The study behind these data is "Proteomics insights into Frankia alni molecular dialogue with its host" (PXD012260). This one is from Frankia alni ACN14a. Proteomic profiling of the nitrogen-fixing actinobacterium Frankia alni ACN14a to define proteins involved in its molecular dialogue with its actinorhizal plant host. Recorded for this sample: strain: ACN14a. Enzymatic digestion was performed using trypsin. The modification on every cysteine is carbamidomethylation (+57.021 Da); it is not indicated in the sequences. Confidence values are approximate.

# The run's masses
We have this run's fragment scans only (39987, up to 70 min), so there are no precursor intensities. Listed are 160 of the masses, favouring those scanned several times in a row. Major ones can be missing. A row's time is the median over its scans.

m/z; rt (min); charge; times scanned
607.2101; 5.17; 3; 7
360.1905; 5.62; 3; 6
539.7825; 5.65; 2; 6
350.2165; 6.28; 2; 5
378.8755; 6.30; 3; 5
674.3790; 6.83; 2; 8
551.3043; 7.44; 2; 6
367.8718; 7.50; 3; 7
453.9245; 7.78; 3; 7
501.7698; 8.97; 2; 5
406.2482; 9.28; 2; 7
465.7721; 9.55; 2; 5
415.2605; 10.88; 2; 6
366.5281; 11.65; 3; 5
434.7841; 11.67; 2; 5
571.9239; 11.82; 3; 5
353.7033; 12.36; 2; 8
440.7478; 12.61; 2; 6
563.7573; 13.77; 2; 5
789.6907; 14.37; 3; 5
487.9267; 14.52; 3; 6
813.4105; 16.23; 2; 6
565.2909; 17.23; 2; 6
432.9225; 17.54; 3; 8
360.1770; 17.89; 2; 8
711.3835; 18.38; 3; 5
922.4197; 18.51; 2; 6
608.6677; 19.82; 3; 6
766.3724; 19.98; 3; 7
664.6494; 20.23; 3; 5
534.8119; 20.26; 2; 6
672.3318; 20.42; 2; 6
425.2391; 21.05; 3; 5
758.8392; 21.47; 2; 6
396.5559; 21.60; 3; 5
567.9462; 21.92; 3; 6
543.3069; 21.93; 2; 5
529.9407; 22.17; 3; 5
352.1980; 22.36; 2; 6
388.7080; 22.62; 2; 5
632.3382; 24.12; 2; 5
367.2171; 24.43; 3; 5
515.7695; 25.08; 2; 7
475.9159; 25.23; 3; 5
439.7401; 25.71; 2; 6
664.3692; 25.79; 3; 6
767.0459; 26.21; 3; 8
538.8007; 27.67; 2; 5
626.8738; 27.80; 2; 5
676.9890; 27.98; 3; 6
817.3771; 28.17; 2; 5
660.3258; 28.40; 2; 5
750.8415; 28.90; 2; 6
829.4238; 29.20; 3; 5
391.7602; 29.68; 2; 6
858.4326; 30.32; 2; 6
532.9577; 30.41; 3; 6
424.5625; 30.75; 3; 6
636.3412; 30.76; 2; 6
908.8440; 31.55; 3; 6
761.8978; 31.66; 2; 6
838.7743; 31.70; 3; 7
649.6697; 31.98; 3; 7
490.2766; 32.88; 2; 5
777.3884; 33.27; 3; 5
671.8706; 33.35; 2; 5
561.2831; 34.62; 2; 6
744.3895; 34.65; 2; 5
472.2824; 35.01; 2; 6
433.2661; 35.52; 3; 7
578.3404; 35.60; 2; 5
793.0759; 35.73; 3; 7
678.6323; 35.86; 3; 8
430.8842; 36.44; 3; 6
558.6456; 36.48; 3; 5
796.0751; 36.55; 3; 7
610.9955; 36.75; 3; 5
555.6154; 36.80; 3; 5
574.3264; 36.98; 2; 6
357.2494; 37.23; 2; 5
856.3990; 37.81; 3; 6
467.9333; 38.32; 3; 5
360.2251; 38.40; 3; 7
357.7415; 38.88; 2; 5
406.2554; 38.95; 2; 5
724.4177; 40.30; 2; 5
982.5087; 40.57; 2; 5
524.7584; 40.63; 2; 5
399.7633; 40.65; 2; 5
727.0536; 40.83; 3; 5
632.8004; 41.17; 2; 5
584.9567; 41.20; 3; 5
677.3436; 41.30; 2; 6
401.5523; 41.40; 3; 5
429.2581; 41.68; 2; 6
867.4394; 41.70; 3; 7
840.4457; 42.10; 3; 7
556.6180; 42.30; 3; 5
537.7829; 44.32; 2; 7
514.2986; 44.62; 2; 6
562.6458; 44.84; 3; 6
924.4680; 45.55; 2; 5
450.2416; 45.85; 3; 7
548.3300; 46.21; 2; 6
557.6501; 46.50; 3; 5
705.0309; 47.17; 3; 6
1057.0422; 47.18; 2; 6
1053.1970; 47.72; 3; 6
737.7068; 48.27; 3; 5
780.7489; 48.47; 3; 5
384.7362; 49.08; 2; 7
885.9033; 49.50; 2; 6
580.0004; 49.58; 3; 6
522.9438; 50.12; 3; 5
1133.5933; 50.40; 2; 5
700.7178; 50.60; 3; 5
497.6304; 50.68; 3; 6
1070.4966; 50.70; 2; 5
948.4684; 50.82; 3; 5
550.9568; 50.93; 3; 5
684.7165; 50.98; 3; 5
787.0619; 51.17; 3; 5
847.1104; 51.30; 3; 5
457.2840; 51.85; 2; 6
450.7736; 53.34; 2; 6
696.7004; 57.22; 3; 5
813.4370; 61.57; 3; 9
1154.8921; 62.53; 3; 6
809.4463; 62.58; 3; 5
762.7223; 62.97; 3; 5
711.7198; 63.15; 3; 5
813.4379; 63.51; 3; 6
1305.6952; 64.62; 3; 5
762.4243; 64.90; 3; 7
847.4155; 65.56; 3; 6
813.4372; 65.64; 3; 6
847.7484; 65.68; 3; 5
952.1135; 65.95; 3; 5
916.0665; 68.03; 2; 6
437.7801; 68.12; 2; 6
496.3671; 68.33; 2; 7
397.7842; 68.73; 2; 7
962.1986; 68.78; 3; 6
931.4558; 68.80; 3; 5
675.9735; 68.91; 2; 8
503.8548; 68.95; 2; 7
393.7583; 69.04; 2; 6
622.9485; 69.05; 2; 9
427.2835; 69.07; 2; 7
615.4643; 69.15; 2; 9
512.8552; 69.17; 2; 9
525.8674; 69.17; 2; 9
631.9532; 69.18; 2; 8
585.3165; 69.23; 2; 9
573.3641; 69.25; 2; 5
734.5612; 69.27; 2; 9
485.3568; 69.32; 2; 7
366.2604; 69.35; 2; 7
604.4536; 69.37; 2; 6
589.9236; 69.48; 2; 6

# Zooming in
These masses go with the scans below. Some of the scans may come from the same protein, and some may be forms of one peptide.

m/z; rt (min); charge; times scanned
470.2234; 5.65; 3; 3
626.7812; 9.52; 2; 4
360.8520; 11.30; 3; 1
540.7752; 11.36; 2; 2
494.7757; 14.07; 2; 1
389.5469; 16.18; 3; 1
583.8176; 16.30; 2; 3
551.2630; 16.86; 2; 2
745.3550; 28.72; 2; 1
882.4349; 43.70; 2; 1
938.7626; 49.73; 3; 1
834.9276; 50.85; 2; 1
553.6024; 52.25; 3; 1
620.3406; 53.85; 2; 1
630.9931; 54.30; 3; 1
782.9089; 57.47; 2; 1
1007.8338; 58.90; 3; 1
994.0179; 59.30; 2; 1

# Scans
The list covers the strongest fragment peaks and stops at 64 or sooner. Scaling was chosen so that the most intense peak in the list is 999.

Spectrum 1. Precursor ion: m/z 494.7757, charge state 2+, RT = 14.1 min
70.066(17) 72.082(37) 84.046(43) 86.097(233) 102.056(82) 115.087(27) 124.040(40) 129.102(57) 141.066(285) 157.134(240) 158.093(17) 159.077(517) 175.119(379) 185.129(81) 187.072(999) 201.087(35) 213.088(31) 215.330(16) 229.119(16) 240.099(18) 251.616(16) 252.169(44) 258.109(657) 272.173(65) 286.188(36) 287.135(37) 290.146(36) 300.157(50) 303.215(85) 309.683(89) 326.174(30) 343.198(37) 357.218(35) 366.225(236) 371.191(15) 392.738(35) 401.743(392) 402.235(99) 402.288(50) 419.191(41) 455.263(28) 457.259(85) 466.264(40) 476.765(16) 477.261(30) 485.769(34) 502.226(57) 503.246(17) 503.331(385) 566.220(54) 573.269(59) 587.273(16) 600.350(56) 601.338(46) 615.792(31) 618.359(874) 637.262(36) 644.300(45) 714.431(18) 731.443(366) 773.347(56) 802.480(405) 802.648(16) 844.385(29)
Ions assigned:
- 72.082: imm V
- 84.046: imm E-H2O
- 86.097: imm L/I
- 102.056: imm E
- 157.134: internal AL-CO
- 158.093: y1-NH3
- 159.077: a2
- 175.119: y1
- 185.129: internal AL
- 187.072: b2
- 201.087: internal EA
- 229.119: internal LD
- 240.099: b3-H2O
- 252.169: y4 2+
- 258.109: b3
- 286.188: y2-NH3
- 300.157: internal ALD
- 303.215: y2
- 309.683: y5 2+
- 343.198: a4
- 357.218: y6-H2O 2+
- 366.225: y6 2+
- 371.191: b4
- 392.738: y7-H2O 2+
- 401.743: y7 2+
- 457.259: y8-H2O 2+
- 466.264: y8 2+
- 485.769: precursor-H2O 2+
- 503.331: y4
- 587.273: b6
- 600.350: y5-H2O
- 601.338: y5-NH3
- 618.359: y5
- 731.443: y6
- 802.480: y7
First choice: GEALDTVKR [99%]

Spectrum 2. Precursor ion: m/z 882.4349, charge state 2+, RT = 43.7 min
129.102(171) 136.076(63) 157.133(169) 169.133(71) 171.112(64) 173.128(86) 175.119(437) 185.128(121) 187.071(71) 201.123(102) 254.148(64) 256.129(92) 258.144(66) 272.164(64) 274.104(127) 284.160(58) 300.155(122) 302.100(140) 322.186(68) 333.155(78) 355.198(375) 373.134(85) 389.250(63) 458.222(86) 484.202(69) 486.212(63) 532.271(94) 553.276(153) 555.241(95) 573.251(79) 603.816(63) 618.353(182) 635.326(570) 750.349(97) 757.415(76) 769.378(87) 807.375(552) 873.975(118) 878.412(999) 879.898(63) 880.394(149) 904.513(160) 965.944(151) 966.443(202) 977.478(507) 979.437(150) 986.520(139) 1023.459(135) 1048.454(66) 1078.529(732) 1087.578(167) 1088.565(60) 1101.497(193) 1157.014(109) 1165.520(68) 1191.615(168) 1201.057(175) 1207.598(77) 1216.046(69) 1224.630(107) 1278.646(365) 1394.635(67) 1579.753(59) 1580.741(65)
Ions assigned:
- 157.133: a2
- 171.112: internal VA
- 173.128: internal SL-CO
- 175.119: y1
- 185.128: b2
- 187.071: internal GE
- 201.123: internal SL
- 272.164: a3
- 274.104: internal GES
- 300.155: b3
- 302.100: internal DGE
- 322.186: y2
- 555.241: b6-H2O
- 573.251: b6
- 635.326: y5
- 750.349: y6
- 769.378: b8-H2O
- 807.375: y7
- 878.412: y8
- 977.478: y9
- 1078.529: y10
- 1191.615: y11
- 1278.646: y12
First choice: ALDGESLTVAGDGQQFR [99%]

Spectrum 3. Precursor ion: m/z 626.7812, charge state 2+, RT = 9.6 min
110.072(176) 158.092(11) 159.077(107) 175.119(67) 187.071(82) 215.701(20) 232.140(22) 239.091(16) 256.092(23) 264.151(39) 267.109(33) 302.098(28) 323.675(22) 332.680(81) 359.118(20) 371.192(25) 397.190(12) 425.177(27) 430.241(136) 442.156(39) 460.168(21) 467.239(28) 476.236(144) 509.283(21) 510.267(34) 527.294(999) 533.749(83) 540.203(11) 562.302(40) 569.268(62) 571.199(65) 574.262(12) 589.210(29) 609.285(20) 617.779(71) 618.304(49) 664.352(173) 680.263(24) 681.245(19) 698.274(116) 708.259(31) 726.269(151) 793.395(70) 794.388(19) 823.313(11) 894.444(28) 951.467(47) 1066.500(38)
Ions assigned:
- 110.072: imm H
- 158.092: y1-NH3
- 159.077: a2
- 175.119: y1
- 187.071: b2
- 232.140: y2
- 267.109: internal EH
- 302.098: b3
- 323.675: y6-H2O 2+
- 332.680: y6 2+
- 359.118: b4
- 425.177: internal GTEH
- 430.241: y4
- 442.156: b5-H2O
- 460.168: b5
- 476.236: y9 2+
- 509.283: y5-H2O
- 510.267: y5-NH3
- 527.294: y5
- 533.749: y10 2+
- 569.268: y11 2+
- 571.199: b6-H2O
- 589.210: b6
- 617.779: precursor-H2O 2+
- 664.352: y6
- 698.274: a7
- 708.259: b7-H2O
- 726.269: b7
- 793.395: y7
- 894.444: y8
- 951.467: y9
- 1066.500: y10
First choice: DADGTEHPPTGR [99%]

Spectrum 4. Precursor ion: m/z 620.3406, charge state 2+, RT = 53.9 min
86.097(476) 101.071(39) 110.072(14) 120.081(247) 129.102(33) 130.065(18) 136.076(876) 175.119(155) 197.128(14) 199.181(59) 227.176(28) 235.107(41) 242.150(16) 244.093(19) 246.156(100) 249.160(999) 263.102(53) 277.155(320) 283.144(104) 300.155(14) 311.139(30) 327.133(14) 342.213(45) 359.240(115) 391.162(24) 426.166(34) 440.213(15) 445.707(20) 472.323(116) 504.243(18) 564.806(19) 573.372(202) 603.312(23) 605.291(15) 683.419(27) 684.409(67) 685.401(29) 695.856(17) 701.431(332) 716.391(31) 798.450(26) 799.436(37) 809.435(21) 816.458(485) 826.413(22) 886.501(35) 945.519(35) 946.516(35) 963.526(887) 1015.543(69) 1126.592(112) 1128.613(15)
Ions assigned:
- 86.097: imm L/I
- 101.071: imm Q
- 120.081: imm F
- 136.076: imm Y
- 175.119: y1
- 199.181: internal LL-CO
- 227.176: internal LL
- 235.107: internal FD-CO
- 244.093: internal DQ
- 246.156: y2
- 249.160: a2
- 263.102: internal FD
- 277.155: b2
- 283.144: internal YF-CO
- 311.139: internal YF
- 342.213: y3-NH3
- 359.240: y3
- 391.162: internal FDQ
- 426.166: internal YFD
- 472.323: y4
- 573.372: y5
- 683.419: y6-H2O
- 684.409: y6-NH3
- 701.431: y6
- 798.450: y7-H2O
- 799.436: y7-NH3
- 816.458: y7
- 945.519: y8-H2O
- 946.516: y8-H2O M+1
- 963.526: y8
- 1126.592: y9
First choice: LYFDQTLLAR [99%]

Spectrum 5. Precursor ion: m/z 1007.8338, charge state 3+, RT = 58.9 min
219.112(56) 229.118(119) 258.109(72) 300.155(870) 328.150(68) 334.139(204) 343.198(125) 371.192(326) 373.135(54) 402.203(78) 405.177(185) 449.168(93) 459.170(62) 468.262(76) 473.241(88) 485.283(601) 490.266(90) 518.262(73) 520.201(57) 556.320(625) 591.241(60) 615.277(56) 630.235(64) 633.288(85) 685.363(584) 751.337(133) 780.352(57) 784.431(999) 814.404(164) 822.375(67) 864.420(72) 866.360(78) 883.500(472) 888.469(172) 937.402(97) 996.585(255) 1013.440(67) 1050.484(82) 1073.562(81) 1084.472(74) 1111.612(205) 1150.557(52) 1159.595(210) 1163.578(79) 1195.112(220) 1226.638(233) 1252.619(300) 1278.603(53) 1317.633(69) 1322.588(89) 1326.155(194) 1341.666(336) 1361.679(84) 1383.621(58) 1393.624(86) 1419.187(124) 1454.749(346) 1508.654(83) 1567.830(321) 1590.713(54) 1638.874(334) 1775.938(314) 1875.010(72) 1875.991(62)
Ions assigned:
- 219.112: internal AF
- 229.118: internal LD
- 300.155: b3
- 334.139: internal DAF
- 343.198: a4
- 371.192: b4
- 373.135: internal AGDE
- 405.177: internal AFDA
- 449.168: internal DAFD
- 459.170: internal LDDD
- 485.283: y5
- 490.266: a5
- 518.262: b5
- 556.320: y6
- 615.277: b6-H2O
- 633.288: b6
- 685.363: y7
- 784.431: y8
- 883.500: y9
- 888.469: y17 2+
- 996.585: y10
- 1073.562: y21 2+
- 1111.612: y11
- 1159.595: y23 2+
- 1195.112: y24 2+
- 1226.638: y12
- 1252.619: y25 2+
- 1317.633: b26 2+
- 1326.155: y26 2+
- 1341.666: y13
- 1361.679: y27 2+
- 1383.621: b14
- 1419.187: y28 2+
- 1454.749: y14
- 1567.830: y15
- 1638.874: y16
- 1775.938: y17
- 1875.010: y18
First choice: ALDAFDAGDEAAVHALLDDDLVVEAPGGVR [99%]

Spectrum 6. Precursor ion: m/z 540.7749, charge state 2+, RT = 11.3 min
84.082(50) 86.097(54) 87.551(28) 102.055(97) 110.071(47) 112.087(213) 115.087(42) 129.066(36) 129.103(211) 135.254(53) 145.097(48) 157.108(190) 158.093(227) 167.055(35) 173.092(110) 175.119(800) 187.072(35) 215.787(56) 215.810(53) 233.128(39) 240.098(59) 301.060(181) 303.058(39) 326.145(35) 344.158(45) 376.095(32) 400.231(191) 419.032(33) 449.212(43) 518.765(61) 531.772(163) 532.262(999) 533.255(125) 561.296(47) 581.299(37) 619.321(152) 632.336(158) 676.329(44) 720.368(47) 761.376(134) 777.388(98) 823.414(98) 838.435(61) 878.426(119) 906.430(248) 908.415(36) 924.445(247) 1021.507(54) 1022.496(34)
Ions assigned:
- 102.055: imm E
- 112.087: imm R-NH3
- 157.108: y1-H2O
- 158.093: y1-NH3
- 175.119: y1
- 187.072: internal GE
- 344.158: y3-NH3
- 449.212: b3
- 531.772: precursor-H2O 2+
- 532.262: precursor-NH3 2+
- 561.296: y5
- 619.321: b5
- 632.336: y6
- 720.368: b6
- 761.376: y7
- 777.388: b7
- 906.430: b8
- 924.445: y8
First choice: RYEAVTGER [99%]

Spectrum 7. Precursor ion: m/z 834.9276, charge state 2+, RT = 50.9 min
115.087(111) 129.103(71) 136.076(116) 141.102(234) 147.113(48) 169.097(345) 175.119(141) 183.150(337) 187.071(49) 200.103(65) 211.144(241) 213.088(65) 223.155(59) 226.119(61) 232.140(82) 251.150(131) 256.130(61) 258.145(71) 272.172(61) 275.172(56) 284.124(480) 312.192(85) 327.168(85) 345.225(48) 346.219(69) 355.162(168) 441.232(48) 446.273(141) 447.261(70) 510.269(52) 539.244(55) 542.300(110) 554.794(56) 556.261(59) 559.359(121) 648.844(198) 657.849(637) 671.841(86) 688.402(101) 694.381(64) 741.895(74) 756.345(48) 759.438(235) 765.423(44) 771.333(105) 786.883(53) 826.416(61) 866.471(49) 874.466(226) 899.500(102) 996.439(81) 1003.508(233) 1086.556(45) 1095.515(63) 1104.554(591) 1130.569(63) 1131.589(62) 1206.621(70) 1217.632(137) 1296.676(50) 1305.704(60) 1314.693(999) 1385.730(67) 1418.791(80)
Ions assigned:
- 141.102: internal PA-CO
- 169.097: internal PA
- 175.119: y1
- 183.150: internal PL-CO
- 187.071: b2
- 211.144: internal PL
- 213.088: internal DP
- 232.140: y2
- 256.130: a3
- 284.124: b3
- 312.192: internal PLT
- 327.168: a4
- 345.225: y3
- 355.162: b4
- 441.232: internal PLTE
- 446.273: y4
- 556.261: internal PLTED
- 559.359: y5
- 648.844: y12-H2O 2+
- 657.849: y12 2+
- 688.402: y6
- 741.895: y14 2+
- 759.438: y7
- 826.416: precursor-NH3 2+
- 874.466: y8
- 1003.508: y9
- 1104.554: y10
- 1217.632: y11
- 1296.676: y12-H2O
- 1314.693: y12
- 1385.730: y13
First choice: ADPAPLTEDAEITLGR [99%]

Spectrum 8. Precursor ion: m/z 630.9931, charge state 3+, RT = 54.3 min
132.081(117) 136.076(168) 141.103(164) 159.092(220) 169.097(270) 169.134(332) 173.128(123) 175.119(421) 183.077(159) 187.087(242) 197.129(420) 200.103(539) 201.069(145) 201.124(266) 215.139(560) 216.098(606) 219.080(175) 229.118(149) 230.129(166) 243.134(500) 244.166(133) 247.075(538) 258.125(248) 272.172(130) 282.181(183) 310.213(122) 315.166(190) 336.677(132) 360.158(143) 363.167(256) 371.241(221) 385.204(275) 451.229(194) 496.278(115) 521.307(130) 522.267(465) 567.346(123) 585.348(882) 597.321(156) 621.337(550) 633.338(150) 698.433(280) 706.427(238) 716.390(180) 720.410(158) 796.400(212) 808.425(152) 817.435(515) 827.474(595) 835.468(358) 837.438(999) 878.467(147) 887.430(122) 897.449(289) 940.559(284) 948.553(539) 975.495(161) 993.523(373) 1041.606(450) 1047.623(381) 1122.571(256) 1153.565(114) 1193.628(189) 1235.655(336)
Ions assigned:
- 159.092: imm W
- 175.119: y1
- 230.129: a2
- 258.125: b2
- 451.229: y3
- 522.267: y4
- 621.337: y5
- 720.410: y6
- 808.425: y14-H2O 2+
- 817.435: y14 2+
- 878.467: y8
- 975.495: y9-H2O
- 1153.565: b10-H2O
First choice: AWLERELDGTVVAFER [90%]
Further peaks fit a co-eluting peptide: SQVLETVALFR/2 at m/z 631.86, with b2 216.098, b3 315.166, y6 706.427, y7 835.468, y8 948.553, y9 1047.623

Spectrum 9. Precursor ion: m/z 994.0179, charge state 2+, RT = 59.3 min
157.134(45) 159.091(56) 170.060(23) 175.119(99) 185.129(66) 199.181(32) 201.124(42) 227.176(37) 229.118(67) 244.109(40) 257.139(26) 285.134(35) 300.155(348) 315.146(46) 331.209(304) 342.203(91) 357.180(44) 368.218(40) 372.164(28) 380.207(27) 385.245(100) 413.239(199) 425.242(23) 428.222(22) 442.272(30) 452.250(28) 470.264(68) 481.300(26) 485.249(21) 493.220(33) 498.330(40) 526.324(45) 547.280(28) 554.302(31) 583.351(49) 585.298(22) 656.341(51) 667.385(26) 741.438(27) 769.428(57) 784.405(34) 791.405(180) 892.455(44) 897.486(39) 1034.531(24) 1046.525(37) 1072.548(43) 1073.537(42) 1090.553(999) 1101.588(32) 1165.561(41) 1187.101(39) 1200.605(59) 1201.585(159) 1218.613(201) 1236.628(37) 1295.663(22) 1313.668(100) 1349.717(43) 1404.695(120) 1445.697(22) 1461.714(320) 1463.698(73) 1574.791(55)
Ions assigned:
- 157.134: a2
- 159.091: imm W
- 175.119: y1
- 185.129: b2
- 199.181: internal LL-CO
- 201.124: internal LD-CO
- 227.176: internal LL
- 229.118: internal LD
- 244.109: internal GW
- 300.155: b3
- 315.146: internal WQ
- 331.209: y3
- 342.203: internal LDL
- 372.164: internal GWQ
- 385.245: a4
- 413.239: b4
- 428.222: y4-H2O
- 485.249: internal LGWQ
- 498.330: a5
- 526.324: b5
- 547.280: y5
- 583.351: b6
- 769.428: b7
- 791.405: y7
- 892.455: y8
- 897.486: b8
- 1072.548: y10-H2O
- 1073.537: y10-NH3
- 1090.553: y10
- 1200.605: y11-H2O
- 1201.585: y11-NH3
- 1218.613: y11
- 1404.695: y12
- 1461.714: y13
- 1574.791: y14
First choice: ALDLLGWQPTTPFTDGVR [99%]

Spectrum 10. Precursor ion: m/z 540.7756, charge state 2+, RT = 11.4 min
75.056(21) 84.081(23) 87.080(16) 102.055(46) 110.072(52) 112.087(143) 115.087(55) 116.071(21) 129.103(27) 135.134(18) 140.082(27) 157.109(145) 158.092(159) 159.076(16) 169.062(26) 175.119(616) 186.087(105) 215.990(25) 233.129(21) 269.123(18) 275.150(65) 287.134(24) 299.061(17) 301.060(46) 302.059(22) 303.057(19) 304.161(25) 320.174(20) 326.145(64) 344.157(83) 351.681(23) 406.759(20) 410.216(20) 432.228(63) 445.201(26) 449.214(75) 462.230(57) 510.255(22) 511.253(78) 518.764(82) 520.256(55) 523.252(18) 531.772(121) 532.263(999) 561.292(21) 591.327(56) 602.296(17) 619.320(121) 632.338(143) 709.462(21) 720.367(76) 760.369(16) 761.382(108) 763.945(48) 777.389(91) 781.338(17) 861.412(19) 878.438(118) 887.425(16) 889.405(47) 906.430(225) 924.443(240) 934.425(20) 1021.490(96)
Same precursor as scan 6 and at about the same time. Recurring here: that scan's b6, b7, b8, y1, y5, y6, y7 and y8.
Ions assigned:
- 102.055: imm E
- 112.087: imm R-NH3
- 157.109: y1-H2O
- 158.092: y1-NH3
- 159.076: internal TG
- 175.119: y1
- 287.134: y2-NH3
- 304.161: y2
- 320.174: b2
- 344.157: y3-NH3
- 351.681: b6-H2O 2+
- 445.201: y4-NH3
- 449.214: b3
- 462.230: y4
- 520.256: b4
- 531.772: precursor-H2O 2+
- 532.263: precursor-NH3 2+
- 561.292: y5
- 591.327: a5
- 602.296: b5-NH3
- 619.320: b5
- 632.338: y6
- 720.367: b6
- 760.369: b7-NH3
- 761.382: y7
- 777.389: b7
- 878.438: a8
- 889.405: b8-NH3
- 906.430: b8
- 924.443: y8
First choice: RYEAVTGER [99%]

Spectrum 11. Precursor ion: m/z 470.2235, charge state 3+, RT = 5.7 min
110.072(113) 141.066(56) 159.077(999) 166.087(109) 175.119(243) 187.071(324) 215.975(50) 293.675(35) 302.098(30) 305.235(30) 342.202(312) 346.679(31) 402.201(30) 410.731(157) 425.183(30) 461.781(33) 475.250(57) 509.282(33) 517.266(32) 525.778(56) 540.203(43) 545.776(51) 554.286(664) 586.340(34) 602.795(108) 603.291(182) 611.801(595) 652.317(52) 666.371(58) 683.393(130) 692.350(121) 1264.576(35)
Relative to scan 3, the neutral mass is about 156.10 Da heavier. Shared peaks include that scan's b2, b3 and y1. Moved by the same mass, divided by the ion's charge: scan 3's y4 to 586.340 (y5 here), y5 to 683.393 (y6 here), y6 2+ to 410.731 (y7 2+ here), y9 2+ to 554.286 (y10 2+ here), y10 2+ to 611.801 (y11 2+ here).
Ions assigned:
- 110.072: imm H
- 159.077: a2
- 175.119: y1
- 187.071: b2
- 293.675: y5 2+
- 302.098: b3
- 342.202: y6 2+
- 410.731: y7 2+
- 475.250: y8 2+
- 509.282: internal PPTGR
- 517.266: y9-NH3 2+
- 525.778: y9 2+
- 545.776: y10-NH3 2+
- 554.286: y10 2+
- 586.340: y5
- 602.795: y11-H2O 2+
- 603.291: y11-NH3 2+
- 611.801: y11 2+
- 666.371: y6-NH3
- 683.393: y6
First choice: DADGTEHPPTGRR [99%]

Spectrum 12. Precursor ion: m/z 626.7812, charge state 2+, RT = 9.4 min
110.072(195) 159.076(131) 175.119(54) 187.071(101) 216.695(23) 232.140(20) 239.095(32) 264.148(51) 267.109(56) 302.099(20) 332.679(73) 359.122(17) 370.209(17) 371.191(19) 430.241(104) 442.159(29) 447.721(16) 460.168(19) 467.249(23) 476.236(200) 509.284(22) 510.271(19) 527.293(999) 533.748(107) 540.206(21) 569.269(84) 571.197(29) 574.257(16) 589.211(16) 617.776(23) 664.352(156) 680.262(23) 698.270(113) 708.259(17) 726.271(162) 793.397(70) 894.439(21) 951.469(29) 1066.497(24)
Same precursor as scan 3 and at about the same time. Shared peaks include that scan's y6 2+, y7, y8, y9, y9 2+, y10, y10 2+ and y11 2+.
Ions assigned:
- 110.072: imm H
- 159.076: a2
- 175.119: y1
- 187.071: b2
- 232.140: y2
- 267.109: internal EH
- 302.099: b3
- 332.679: y6 2+
- 359.122: b4
- 430.241: y4
- 442.159: b5-H2O
- 447.721: y8 2+
- 460.168: b5
- 476.236: y9 2+
- 509.284: y5-H2O
- 510.271: y5-NH3
- 527.293: y5
- 533.748: y10 2+
- 569.269: y11 2+
- 571.197: b6-H2O
- 589.211: b6
- 617.776: precursor-H2O 2+
- 664.352: y6
- 698.270: a7
- 708.259: b7-H2O
- 726.271: b7
- 793.397: y7
- 894.439: y8
- 951.469: y9
- 1066.497: y10
First choice: DADGTEHPPTGR [99%]

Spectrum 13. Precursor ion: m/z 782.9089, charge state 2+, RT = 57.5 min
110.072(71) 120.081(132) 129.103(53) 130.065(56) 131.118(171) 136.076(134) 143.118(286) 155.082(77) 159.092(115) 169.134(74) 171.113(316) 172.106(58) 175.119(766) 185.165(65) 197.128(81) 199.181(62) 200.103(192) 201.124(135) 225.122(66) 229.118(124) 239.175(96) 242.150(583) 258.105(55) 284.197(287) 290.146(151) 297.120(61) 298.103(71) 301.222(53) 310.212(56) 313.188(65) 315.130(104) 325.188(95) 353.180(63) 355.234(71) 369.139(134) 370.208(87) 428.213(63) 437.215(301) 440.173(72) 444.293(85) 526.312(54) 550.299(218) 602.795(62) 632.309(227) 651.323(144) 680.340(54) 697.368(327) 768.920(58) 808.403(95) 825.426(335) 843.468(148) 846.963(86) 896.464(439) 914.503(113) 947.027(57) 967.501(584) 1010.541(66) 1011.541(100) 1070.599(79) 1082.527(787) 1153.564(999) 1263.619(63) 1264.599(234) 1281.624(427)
Ions assigned:
- 120.081: imm F
- 143.118: a2
- 171.113: b2
- 172.106: internal QA-CO
- 175.119: y1
- 200.103: internal QA
- 242.150: internal IQ
- 284.197: b3
- 290.146: y2
- 313.188: internal IQA
- 315.130: internal QAD
- 355.234: internal LIQ
- 428.213: internal IQAD
- 437.215: y3
- 550.299: y4
- 632.309: y11-H2O 2+
- 680.340: y5-NH3
- 697.368: y5
- 808.403: y6-NH3
- 825.426: y6
- 896.464: y7
- 967.501: y8
- 1082.527: y9
- 1153.564: y10
- 1263.619: y11-H2O
- 1264.599: y11-NH3
- 1281.624: y11
First choice: GLIQADAAQFLFDR [99%]

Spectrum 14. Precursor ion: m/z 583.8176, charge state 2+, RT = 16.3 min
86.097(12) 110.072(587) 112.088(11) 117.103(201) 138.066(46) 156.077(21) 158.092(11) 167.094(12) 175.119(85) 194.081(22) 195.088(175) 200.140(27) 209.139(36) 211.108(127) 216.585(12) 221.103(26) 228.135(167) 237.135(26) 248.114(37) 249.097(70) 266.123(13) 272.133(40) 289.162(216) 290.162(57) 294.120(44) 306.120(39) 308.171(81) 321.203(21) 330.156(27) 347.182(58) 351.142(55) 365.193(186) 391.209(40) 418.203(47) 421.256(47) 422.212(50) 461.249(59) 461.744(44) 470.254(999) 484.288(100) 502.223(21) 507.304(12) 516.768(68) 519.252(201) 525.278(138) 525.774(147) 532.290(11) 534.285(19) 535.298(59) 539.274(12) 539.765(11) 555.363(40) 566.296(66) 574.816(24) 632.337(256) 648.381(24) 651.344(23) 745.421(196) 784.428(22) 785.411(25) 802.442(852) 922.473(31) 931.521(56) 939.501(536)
Ions assigned:
- 86.097: imm L/I
- 110.072: imm H
- 112.088: imm R-NH3
- 158.092: y1-NH3
- 167.094: internal HG-CO
- 175.119: y1
- 195.088: internal HG
- 200.140: a2
- 211.108: b2-NH3
- 228.135: b2
- 266.123: internal QH
- 272.133: y2-NH3
- 289.162: y2
- 308.171: internal HGL
- 347.182: b3-H2O
- 365.193: b3
- 418.203: y3
- 421.256: internal HGLI
- 422.212: b4
- 461.249: y8-H2O 2+
- 461.744: y8-NH3 2+
- 470.254: y8 2+
- 502.223: y4-NH3
- 507.304: a5
- 519.252: y4
- 525.278: y9-H2O 2+
- 525.774: y9-NH3 2+
- 534.285: y9 2+
- 535.298: b5
- 574.816: precursor-H2O 2+
- 632.337: y5
- 648.381: b6
- 745.421: y6
- 784.428: y7-H2O
- 785.411: y7-NH3
- 802.442: y7
- 922.473: y8-NH3
- 939.501: y8
First choice: VQHGLITENR [99%]

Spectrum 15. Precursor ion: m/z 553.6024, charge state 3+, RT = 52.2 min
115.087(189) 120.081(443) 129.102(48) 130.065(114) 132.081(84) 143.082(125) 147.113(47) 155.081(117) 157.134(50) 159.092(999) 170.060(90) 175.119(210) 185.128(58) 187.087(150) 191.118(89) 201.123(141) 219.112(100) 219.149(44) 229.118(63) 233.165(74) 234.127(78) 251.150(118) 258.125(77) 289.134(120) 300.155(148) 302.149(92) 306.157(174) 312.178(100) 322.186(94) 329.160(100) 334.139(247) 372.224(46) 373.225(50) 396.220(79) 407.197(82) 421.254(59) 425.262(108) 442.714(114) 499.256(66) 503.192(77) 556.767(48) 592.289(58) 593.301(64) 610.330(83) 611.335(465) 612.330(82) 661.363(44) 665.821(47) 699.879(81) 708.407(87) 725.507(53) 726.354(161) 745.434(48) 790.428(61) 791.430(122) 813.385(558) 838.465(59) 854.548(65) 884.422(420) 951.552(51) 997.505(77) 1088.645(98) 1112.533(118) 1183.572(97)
Ions assigned:
- 115.087: a2
- 120.081: imm F
- 143.082: b2
- 157.134: internal LA-CO
- 159.092: imm W
- 175.119: y1
- 185.128: internal LA
- 191.118: internal FA-CO
- 201.123: internal DL-CO
- 219.112: internal FA
- 229.118: internal DL
- 251.150: internal LH
- 258.125: internal AW
- 300.155: internal ADL
- 312.178: y2
- 329.160: b3
- 334.139: internal FAD
- 407.197: y7 2+
- 425.262: y3
- 442.714: y8 2+
- 499.256: y9 2+
- 556.767: y10 2+
- 592.289: y11 2+
- 665.821: y12 2+
- 726.354: y6
- 813.385: y7
- 884.422: y8
- 997.505: y9
- 1112.533: y10
- 1183.572: y11
First choice: AAWFADLASDGELHR [99%]

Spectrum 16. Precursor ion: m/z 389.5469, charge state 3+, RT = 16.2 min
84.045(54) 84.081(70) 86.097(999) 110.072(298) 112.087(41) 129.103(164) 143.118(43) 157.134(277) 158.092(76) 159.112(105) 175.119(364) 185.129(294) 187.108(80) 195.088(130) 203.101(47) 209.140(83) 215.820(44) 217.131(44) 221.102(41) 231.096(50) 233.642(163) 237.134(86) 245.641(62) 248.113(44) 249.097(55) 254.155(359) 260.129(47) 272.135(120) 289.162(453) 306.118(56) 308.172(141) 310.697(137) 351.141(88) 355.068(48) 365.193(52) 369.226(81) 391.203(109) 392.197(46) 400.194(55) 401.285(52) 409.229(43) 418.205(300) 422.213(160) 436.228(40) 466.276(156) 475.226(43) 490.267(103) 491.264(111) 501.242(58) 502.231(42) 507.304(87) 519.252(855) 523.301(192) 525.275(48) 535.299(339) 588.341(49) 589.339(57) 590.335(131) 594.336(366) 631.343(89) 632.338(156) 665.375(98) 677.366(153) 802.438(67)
The same neutral mass as scan 14, in a different charge state and at about the same time. Recurring here: scan 14's b4, b5, y1, y2, y3, y4, y5 and y7.
Ions assigned:
- 84.045: imm E-H2O
- 86.097: imm L/I
- 110.072: imm H
- 112.087: imm R-NH3
- 158.092: y1-NH3
- 175.119: y1
- 195.088: internal HG
- 203.101: internal TE-CO
- 231.096: internal TE
- 260.129: y4 2+
- 272.135: y2-NH3
- 289.162: y2
- 308.172: internal HGL
- 365.193: b3
- 400.194: y3-H2O
- 418.205: y3
- 422.213: b4
- 436.228: internal QHGL
- 501.242: y4-H2O
- 502.231: y4-NH3
- 507.304: a5
- 519.252: y4
- 525.275: y9-H2O 2+
- 535.299: b5
- 632.338: y5
- 802.438: y7
First choice: VQHGLITENR [99%]

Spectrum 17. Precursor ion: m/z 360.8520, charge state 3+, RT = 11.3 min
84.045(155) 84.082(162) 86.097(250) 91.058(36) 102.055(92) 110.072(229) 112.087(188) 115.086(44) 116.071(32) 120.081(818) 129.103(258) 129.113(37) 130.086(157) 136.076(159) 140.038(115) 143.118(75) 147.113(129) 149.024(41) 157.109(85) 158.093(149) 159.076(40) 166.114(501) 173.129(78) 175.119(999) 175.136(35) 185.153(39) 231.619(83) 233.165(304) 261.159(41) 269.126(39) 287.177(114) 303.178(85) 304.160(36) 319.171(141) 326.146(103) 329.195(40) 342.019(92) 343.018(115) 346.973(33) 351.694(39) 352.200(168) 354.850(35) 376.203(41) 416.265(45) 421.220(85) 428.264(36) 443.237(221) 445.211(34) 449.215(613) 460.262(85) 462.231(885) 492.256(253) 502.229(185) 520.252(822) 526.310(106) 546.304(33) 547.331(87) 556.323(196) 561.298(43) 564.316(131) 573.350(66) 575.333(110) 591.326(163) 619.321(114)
The same neutral mass as scan 6, at another charge and at about the same time. Shared peaks include scan 6's b3, b5, y1 and y5.
Ions assigned:
- 84.045: imm E-H2O
- 102.055: imm E
- 112.087: imm R-NH3
- 129.113: a1
- 136.076: imm Y
- 157.109: y1-H2O
- 158.093: y1-NH3
- 175.119: y1
- 231.619: y4 2+
- 304.160: y2
- 354.850: precursor-H2O 3+
- 421.220: a3
- 449.215: b3
- 462.231: y4
- 492.256: a4
- 520.252: b4
- 561.298: y5
- 591.326: a5
- 619.321: b5
First choice: RYEAVTGER [99%]

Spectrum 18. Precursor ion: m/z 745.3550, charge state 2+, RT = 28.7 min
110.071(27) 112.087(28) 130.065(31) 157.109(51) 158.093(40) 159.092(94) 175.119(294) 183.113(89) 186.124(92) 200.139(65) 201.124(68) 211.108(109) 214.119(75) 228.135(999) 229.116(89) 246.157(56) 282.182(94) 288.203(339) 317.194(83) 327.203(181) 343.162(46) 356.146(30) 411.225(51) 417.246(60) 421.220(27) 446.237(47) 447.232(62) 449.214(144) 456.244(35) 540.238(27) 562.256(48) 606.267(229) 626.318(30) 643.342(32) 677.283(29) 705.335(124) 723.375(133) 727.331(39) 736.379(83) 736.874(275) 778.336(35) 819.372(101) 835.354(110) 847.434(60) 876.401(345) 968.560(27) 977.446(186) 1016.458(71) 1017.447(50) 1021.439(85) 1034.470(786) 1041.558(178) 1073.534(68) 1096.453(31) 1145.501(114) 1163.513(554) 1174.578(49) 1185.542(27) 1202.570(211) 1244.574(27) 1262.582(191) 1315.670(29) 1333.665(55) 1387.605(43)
Ions assigned:
- 112.087: imm R-NH3
- 157.109: y1-H2O
- 158.093: y1-NH3
- 175.119: y1
- 186.124: internal NV-CO
- 200.139: a2
- 211.108: b2-NH3
- 214.119: internal NV
- 228.135: b2
- 246.157: y2
- 317.194: y3
- 327.203: b3
- 343.162: internal NVE
- 446.237: y4
- 456.244: b4
- 606.267: y5
- 705.335: y6
- 819.372: y7
- 876.401: y8
- 977.446: y9
- 1016.458: y10-H2O
- 1017.447: y10-NH3
- 1034.470: y10
- 1145.501: y11-H2O
- 1163.513: y11
- 1262.582: y12
First choice: LNVEGTGNVCEAAR [99%]
Further peaks fit a co-eluting peptide: RYEPTVTPEEIR/2 at m/z 745.39, with y2 288.203, y3 417.246, b3 449.214, y5 643.342, b7 847.434, y9 1041.558, b9 1073.534, b10 1202.570, y11 1333.665

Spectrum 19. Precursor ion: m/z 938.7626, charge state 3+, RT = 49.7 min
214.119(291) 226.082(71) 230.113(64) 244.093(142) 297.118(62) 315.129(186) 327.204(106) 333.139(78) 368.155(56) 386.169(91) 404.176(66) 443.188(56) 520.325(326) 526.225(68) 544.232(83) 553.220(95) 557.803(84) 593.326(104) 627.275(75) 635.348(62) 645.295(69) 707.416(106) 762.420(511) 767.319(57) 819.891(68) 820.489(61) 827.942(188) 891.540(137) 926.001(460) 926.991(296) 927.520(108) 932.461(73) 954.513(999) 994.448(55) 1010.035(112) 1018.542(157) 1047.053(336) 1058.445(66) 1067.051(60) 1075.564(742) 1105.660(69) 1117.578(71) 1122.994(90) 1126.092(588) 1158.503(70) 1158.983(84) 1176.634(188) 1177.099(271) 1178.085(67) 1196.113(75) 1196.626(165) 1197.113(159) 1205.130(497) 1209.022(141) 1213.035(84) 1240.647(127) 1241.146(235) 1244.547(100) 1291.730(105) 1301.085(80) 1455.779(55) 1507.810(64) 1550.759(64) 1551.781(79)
Ions assigned:
- 214.119: b2
- 327.204: b3
- 553.220: y4
- 767.319: y6
- 994.448: y8-CH4SO
- 1058.445: y8
- 1122.994: y19 2+
- 1158.503: y20 2+
- 1209.022: y21 2+
- 1244.547: y22 2+
- 1301.085: y23 2+
First choice: VNLATASDDAERDAVLDQYVDAM[Oxidation]CR [90%]

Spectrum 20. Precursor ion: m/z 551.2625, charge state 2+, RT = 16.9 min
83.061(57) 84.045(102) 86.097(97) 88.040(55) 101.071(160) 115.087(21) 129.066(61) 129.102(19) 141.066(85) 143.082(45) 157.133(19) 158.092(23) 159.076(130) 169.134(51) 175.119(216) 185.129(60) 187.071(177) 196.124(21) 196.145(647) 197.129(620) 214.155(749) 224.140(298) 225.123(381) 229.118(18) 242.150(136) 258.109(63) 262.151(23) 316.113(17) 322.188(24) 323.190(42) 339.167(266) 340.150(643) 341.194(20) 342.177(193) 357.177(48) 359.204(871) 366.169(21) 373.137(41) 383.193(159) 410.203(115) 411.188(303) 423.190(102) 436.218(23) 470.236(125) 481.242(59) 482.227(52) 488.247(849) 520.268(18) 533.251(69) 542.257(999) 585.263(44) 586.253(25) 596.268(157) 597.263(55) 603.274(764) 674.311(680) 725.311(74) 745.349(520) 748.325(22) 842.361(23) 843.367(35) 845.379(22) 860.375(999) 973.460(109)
Ions assigned:
- 84.045: imm E-H2O
- 86.097: imm L/I
- 88.040: imm D
- 101.071: a1
- 115.087: internal AA-CO
- 143.082: internal AA
- 158.092: y1-NH3
- 159.076: internal DA-CO
- 175.119: y1
- 187.071: internal DA
- 214.155: a2
- 224.140: b2-H2O
- 225.123: b2-NH3
- 229.118: internal LD
- 242.150: b2
- 258.109: internal DAA
- 262.151: y2
- 316.113: internal ADE
- 339.167: b3-H2O
- 340.150: b3-NH3
- 341.194: y3-H2O
- 342.177: y3-NH3
- 357.177: b3
- 359.204: y3
- 373.137: internal DAAD
- 410.203: b4-H2O
- 411.188: b4-NH3
- 470.236: y4-H2O
- 481.242: b5-H2O
- 482.227: b5-NH3
- 488.247: y4
- 542.257: precursor-H2O 2+
- 585.263: y5-H2O
- 586.253: y5-NH3
- 596.268: b6-H2O
- 603.274: y5
- 674.311: y6
- 725.311: b7-H2O
- 745.349: y7
- 842.361: y8-H2O
- 860.375: y8
- 973.460: y9
First choice: QLDAADEPSR [99%]

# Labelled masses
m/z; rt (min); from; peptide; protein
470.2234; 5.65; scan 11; DADGTEHPPTGRR; SnoaL-like domain-containing protein (Q0RE76)
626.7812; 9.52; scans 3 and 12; DADGTEHPPTGR; SnoaL-like domain-containing protein (Q0RE76)
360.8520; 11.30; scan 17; RYEAVTGER; Aminoglycoside phosphotransferase (Q0RIG2)
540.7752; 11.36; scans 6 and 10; RYEAVTGER; Aminoglycoside phosphotransferase (Q0RIG2)
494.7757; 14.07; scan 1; GEALDTVKR; SnoaL-like domain-containing protein (Q0RE76)
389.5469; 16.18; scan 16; VQHGLITENR; SnoaL-like domain-containing protein (Q0RE76)
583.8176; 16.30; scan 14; VQHGLITENR; SnoaL-like domain-containing protein (Q0RE76)
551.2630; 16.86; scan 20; QLDAADEPSR; SnoaL-like domain-containing protein (Q0RE76)
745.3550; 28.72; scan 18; LNVEGTGNVCEAAR; UDP-glucose 4-epimerase (Q0RTB8)
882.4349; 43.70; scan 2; ALDGESLTVAGDGQQFR; UDP-glucose 4-epimerase (Q0RTB8)
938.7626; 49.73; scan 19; VNLATASDDAERDAVLDQYVDAM[Oxidation]CR; Aminoglycoside phosphotransferase (Q0RIG2)
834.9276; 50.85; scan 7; ADPAPLTEDAEITLGR; UDP-glucose 4-epimerase (Q0RTB8)
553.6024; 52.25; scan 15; AAWFADLASDGELHR; Aminoglycoside phosphotransferase (Q0RIG2)
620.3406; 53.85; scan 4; LYFDQTLLAR; SnoaL-like domain-containing protein (Q0RE76)
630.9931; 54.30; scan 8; AWLERELDGTVVAFER; Aminoglycoside phosphotransferase (Q0RIG2)
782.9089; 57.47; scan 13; GLIQADAAQFLFDR; Aminoglycoside phosphotransferase (Q0RIG2)
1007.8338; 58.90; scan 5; ALDAFDAGDEAAVHALLDDDLVVEAPGGVR; SnoaL-like domain-containing protein (Q0RE76)
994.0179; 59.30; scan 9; ALDLLGWQPTTPFTDGVR; UDP-glucose 4-epimerase (Q0RTB8)

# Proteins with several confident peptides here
- Scans 1, 3, 4, 5, 11, 12, 14, 16 and 20: 7 peptides of SnoaL-like domain-containing protein (FRAAL5602, Q0RE76). These scans cover residues 2-40, 91-103 and 114-143 of its 143 residues.
- Scans 2, 7, 9 and 18: 4 peptides of UDP-glucose 4-epimerase (FRAAL0508, Q0RTB8). These scans cover residues 70-83, 106-121, 174-190 and 261-278 of its 309 residues.
- Scans 6, 8, 10, 13, 15, 17 and 19: 5 peptides of Aminoglycoside phosphotransferase (FRAAL4065, Q0RIG2). These scans cover residues 9-24, 30-44, 100-124, 189-202 and 244-252 of its 459 residues.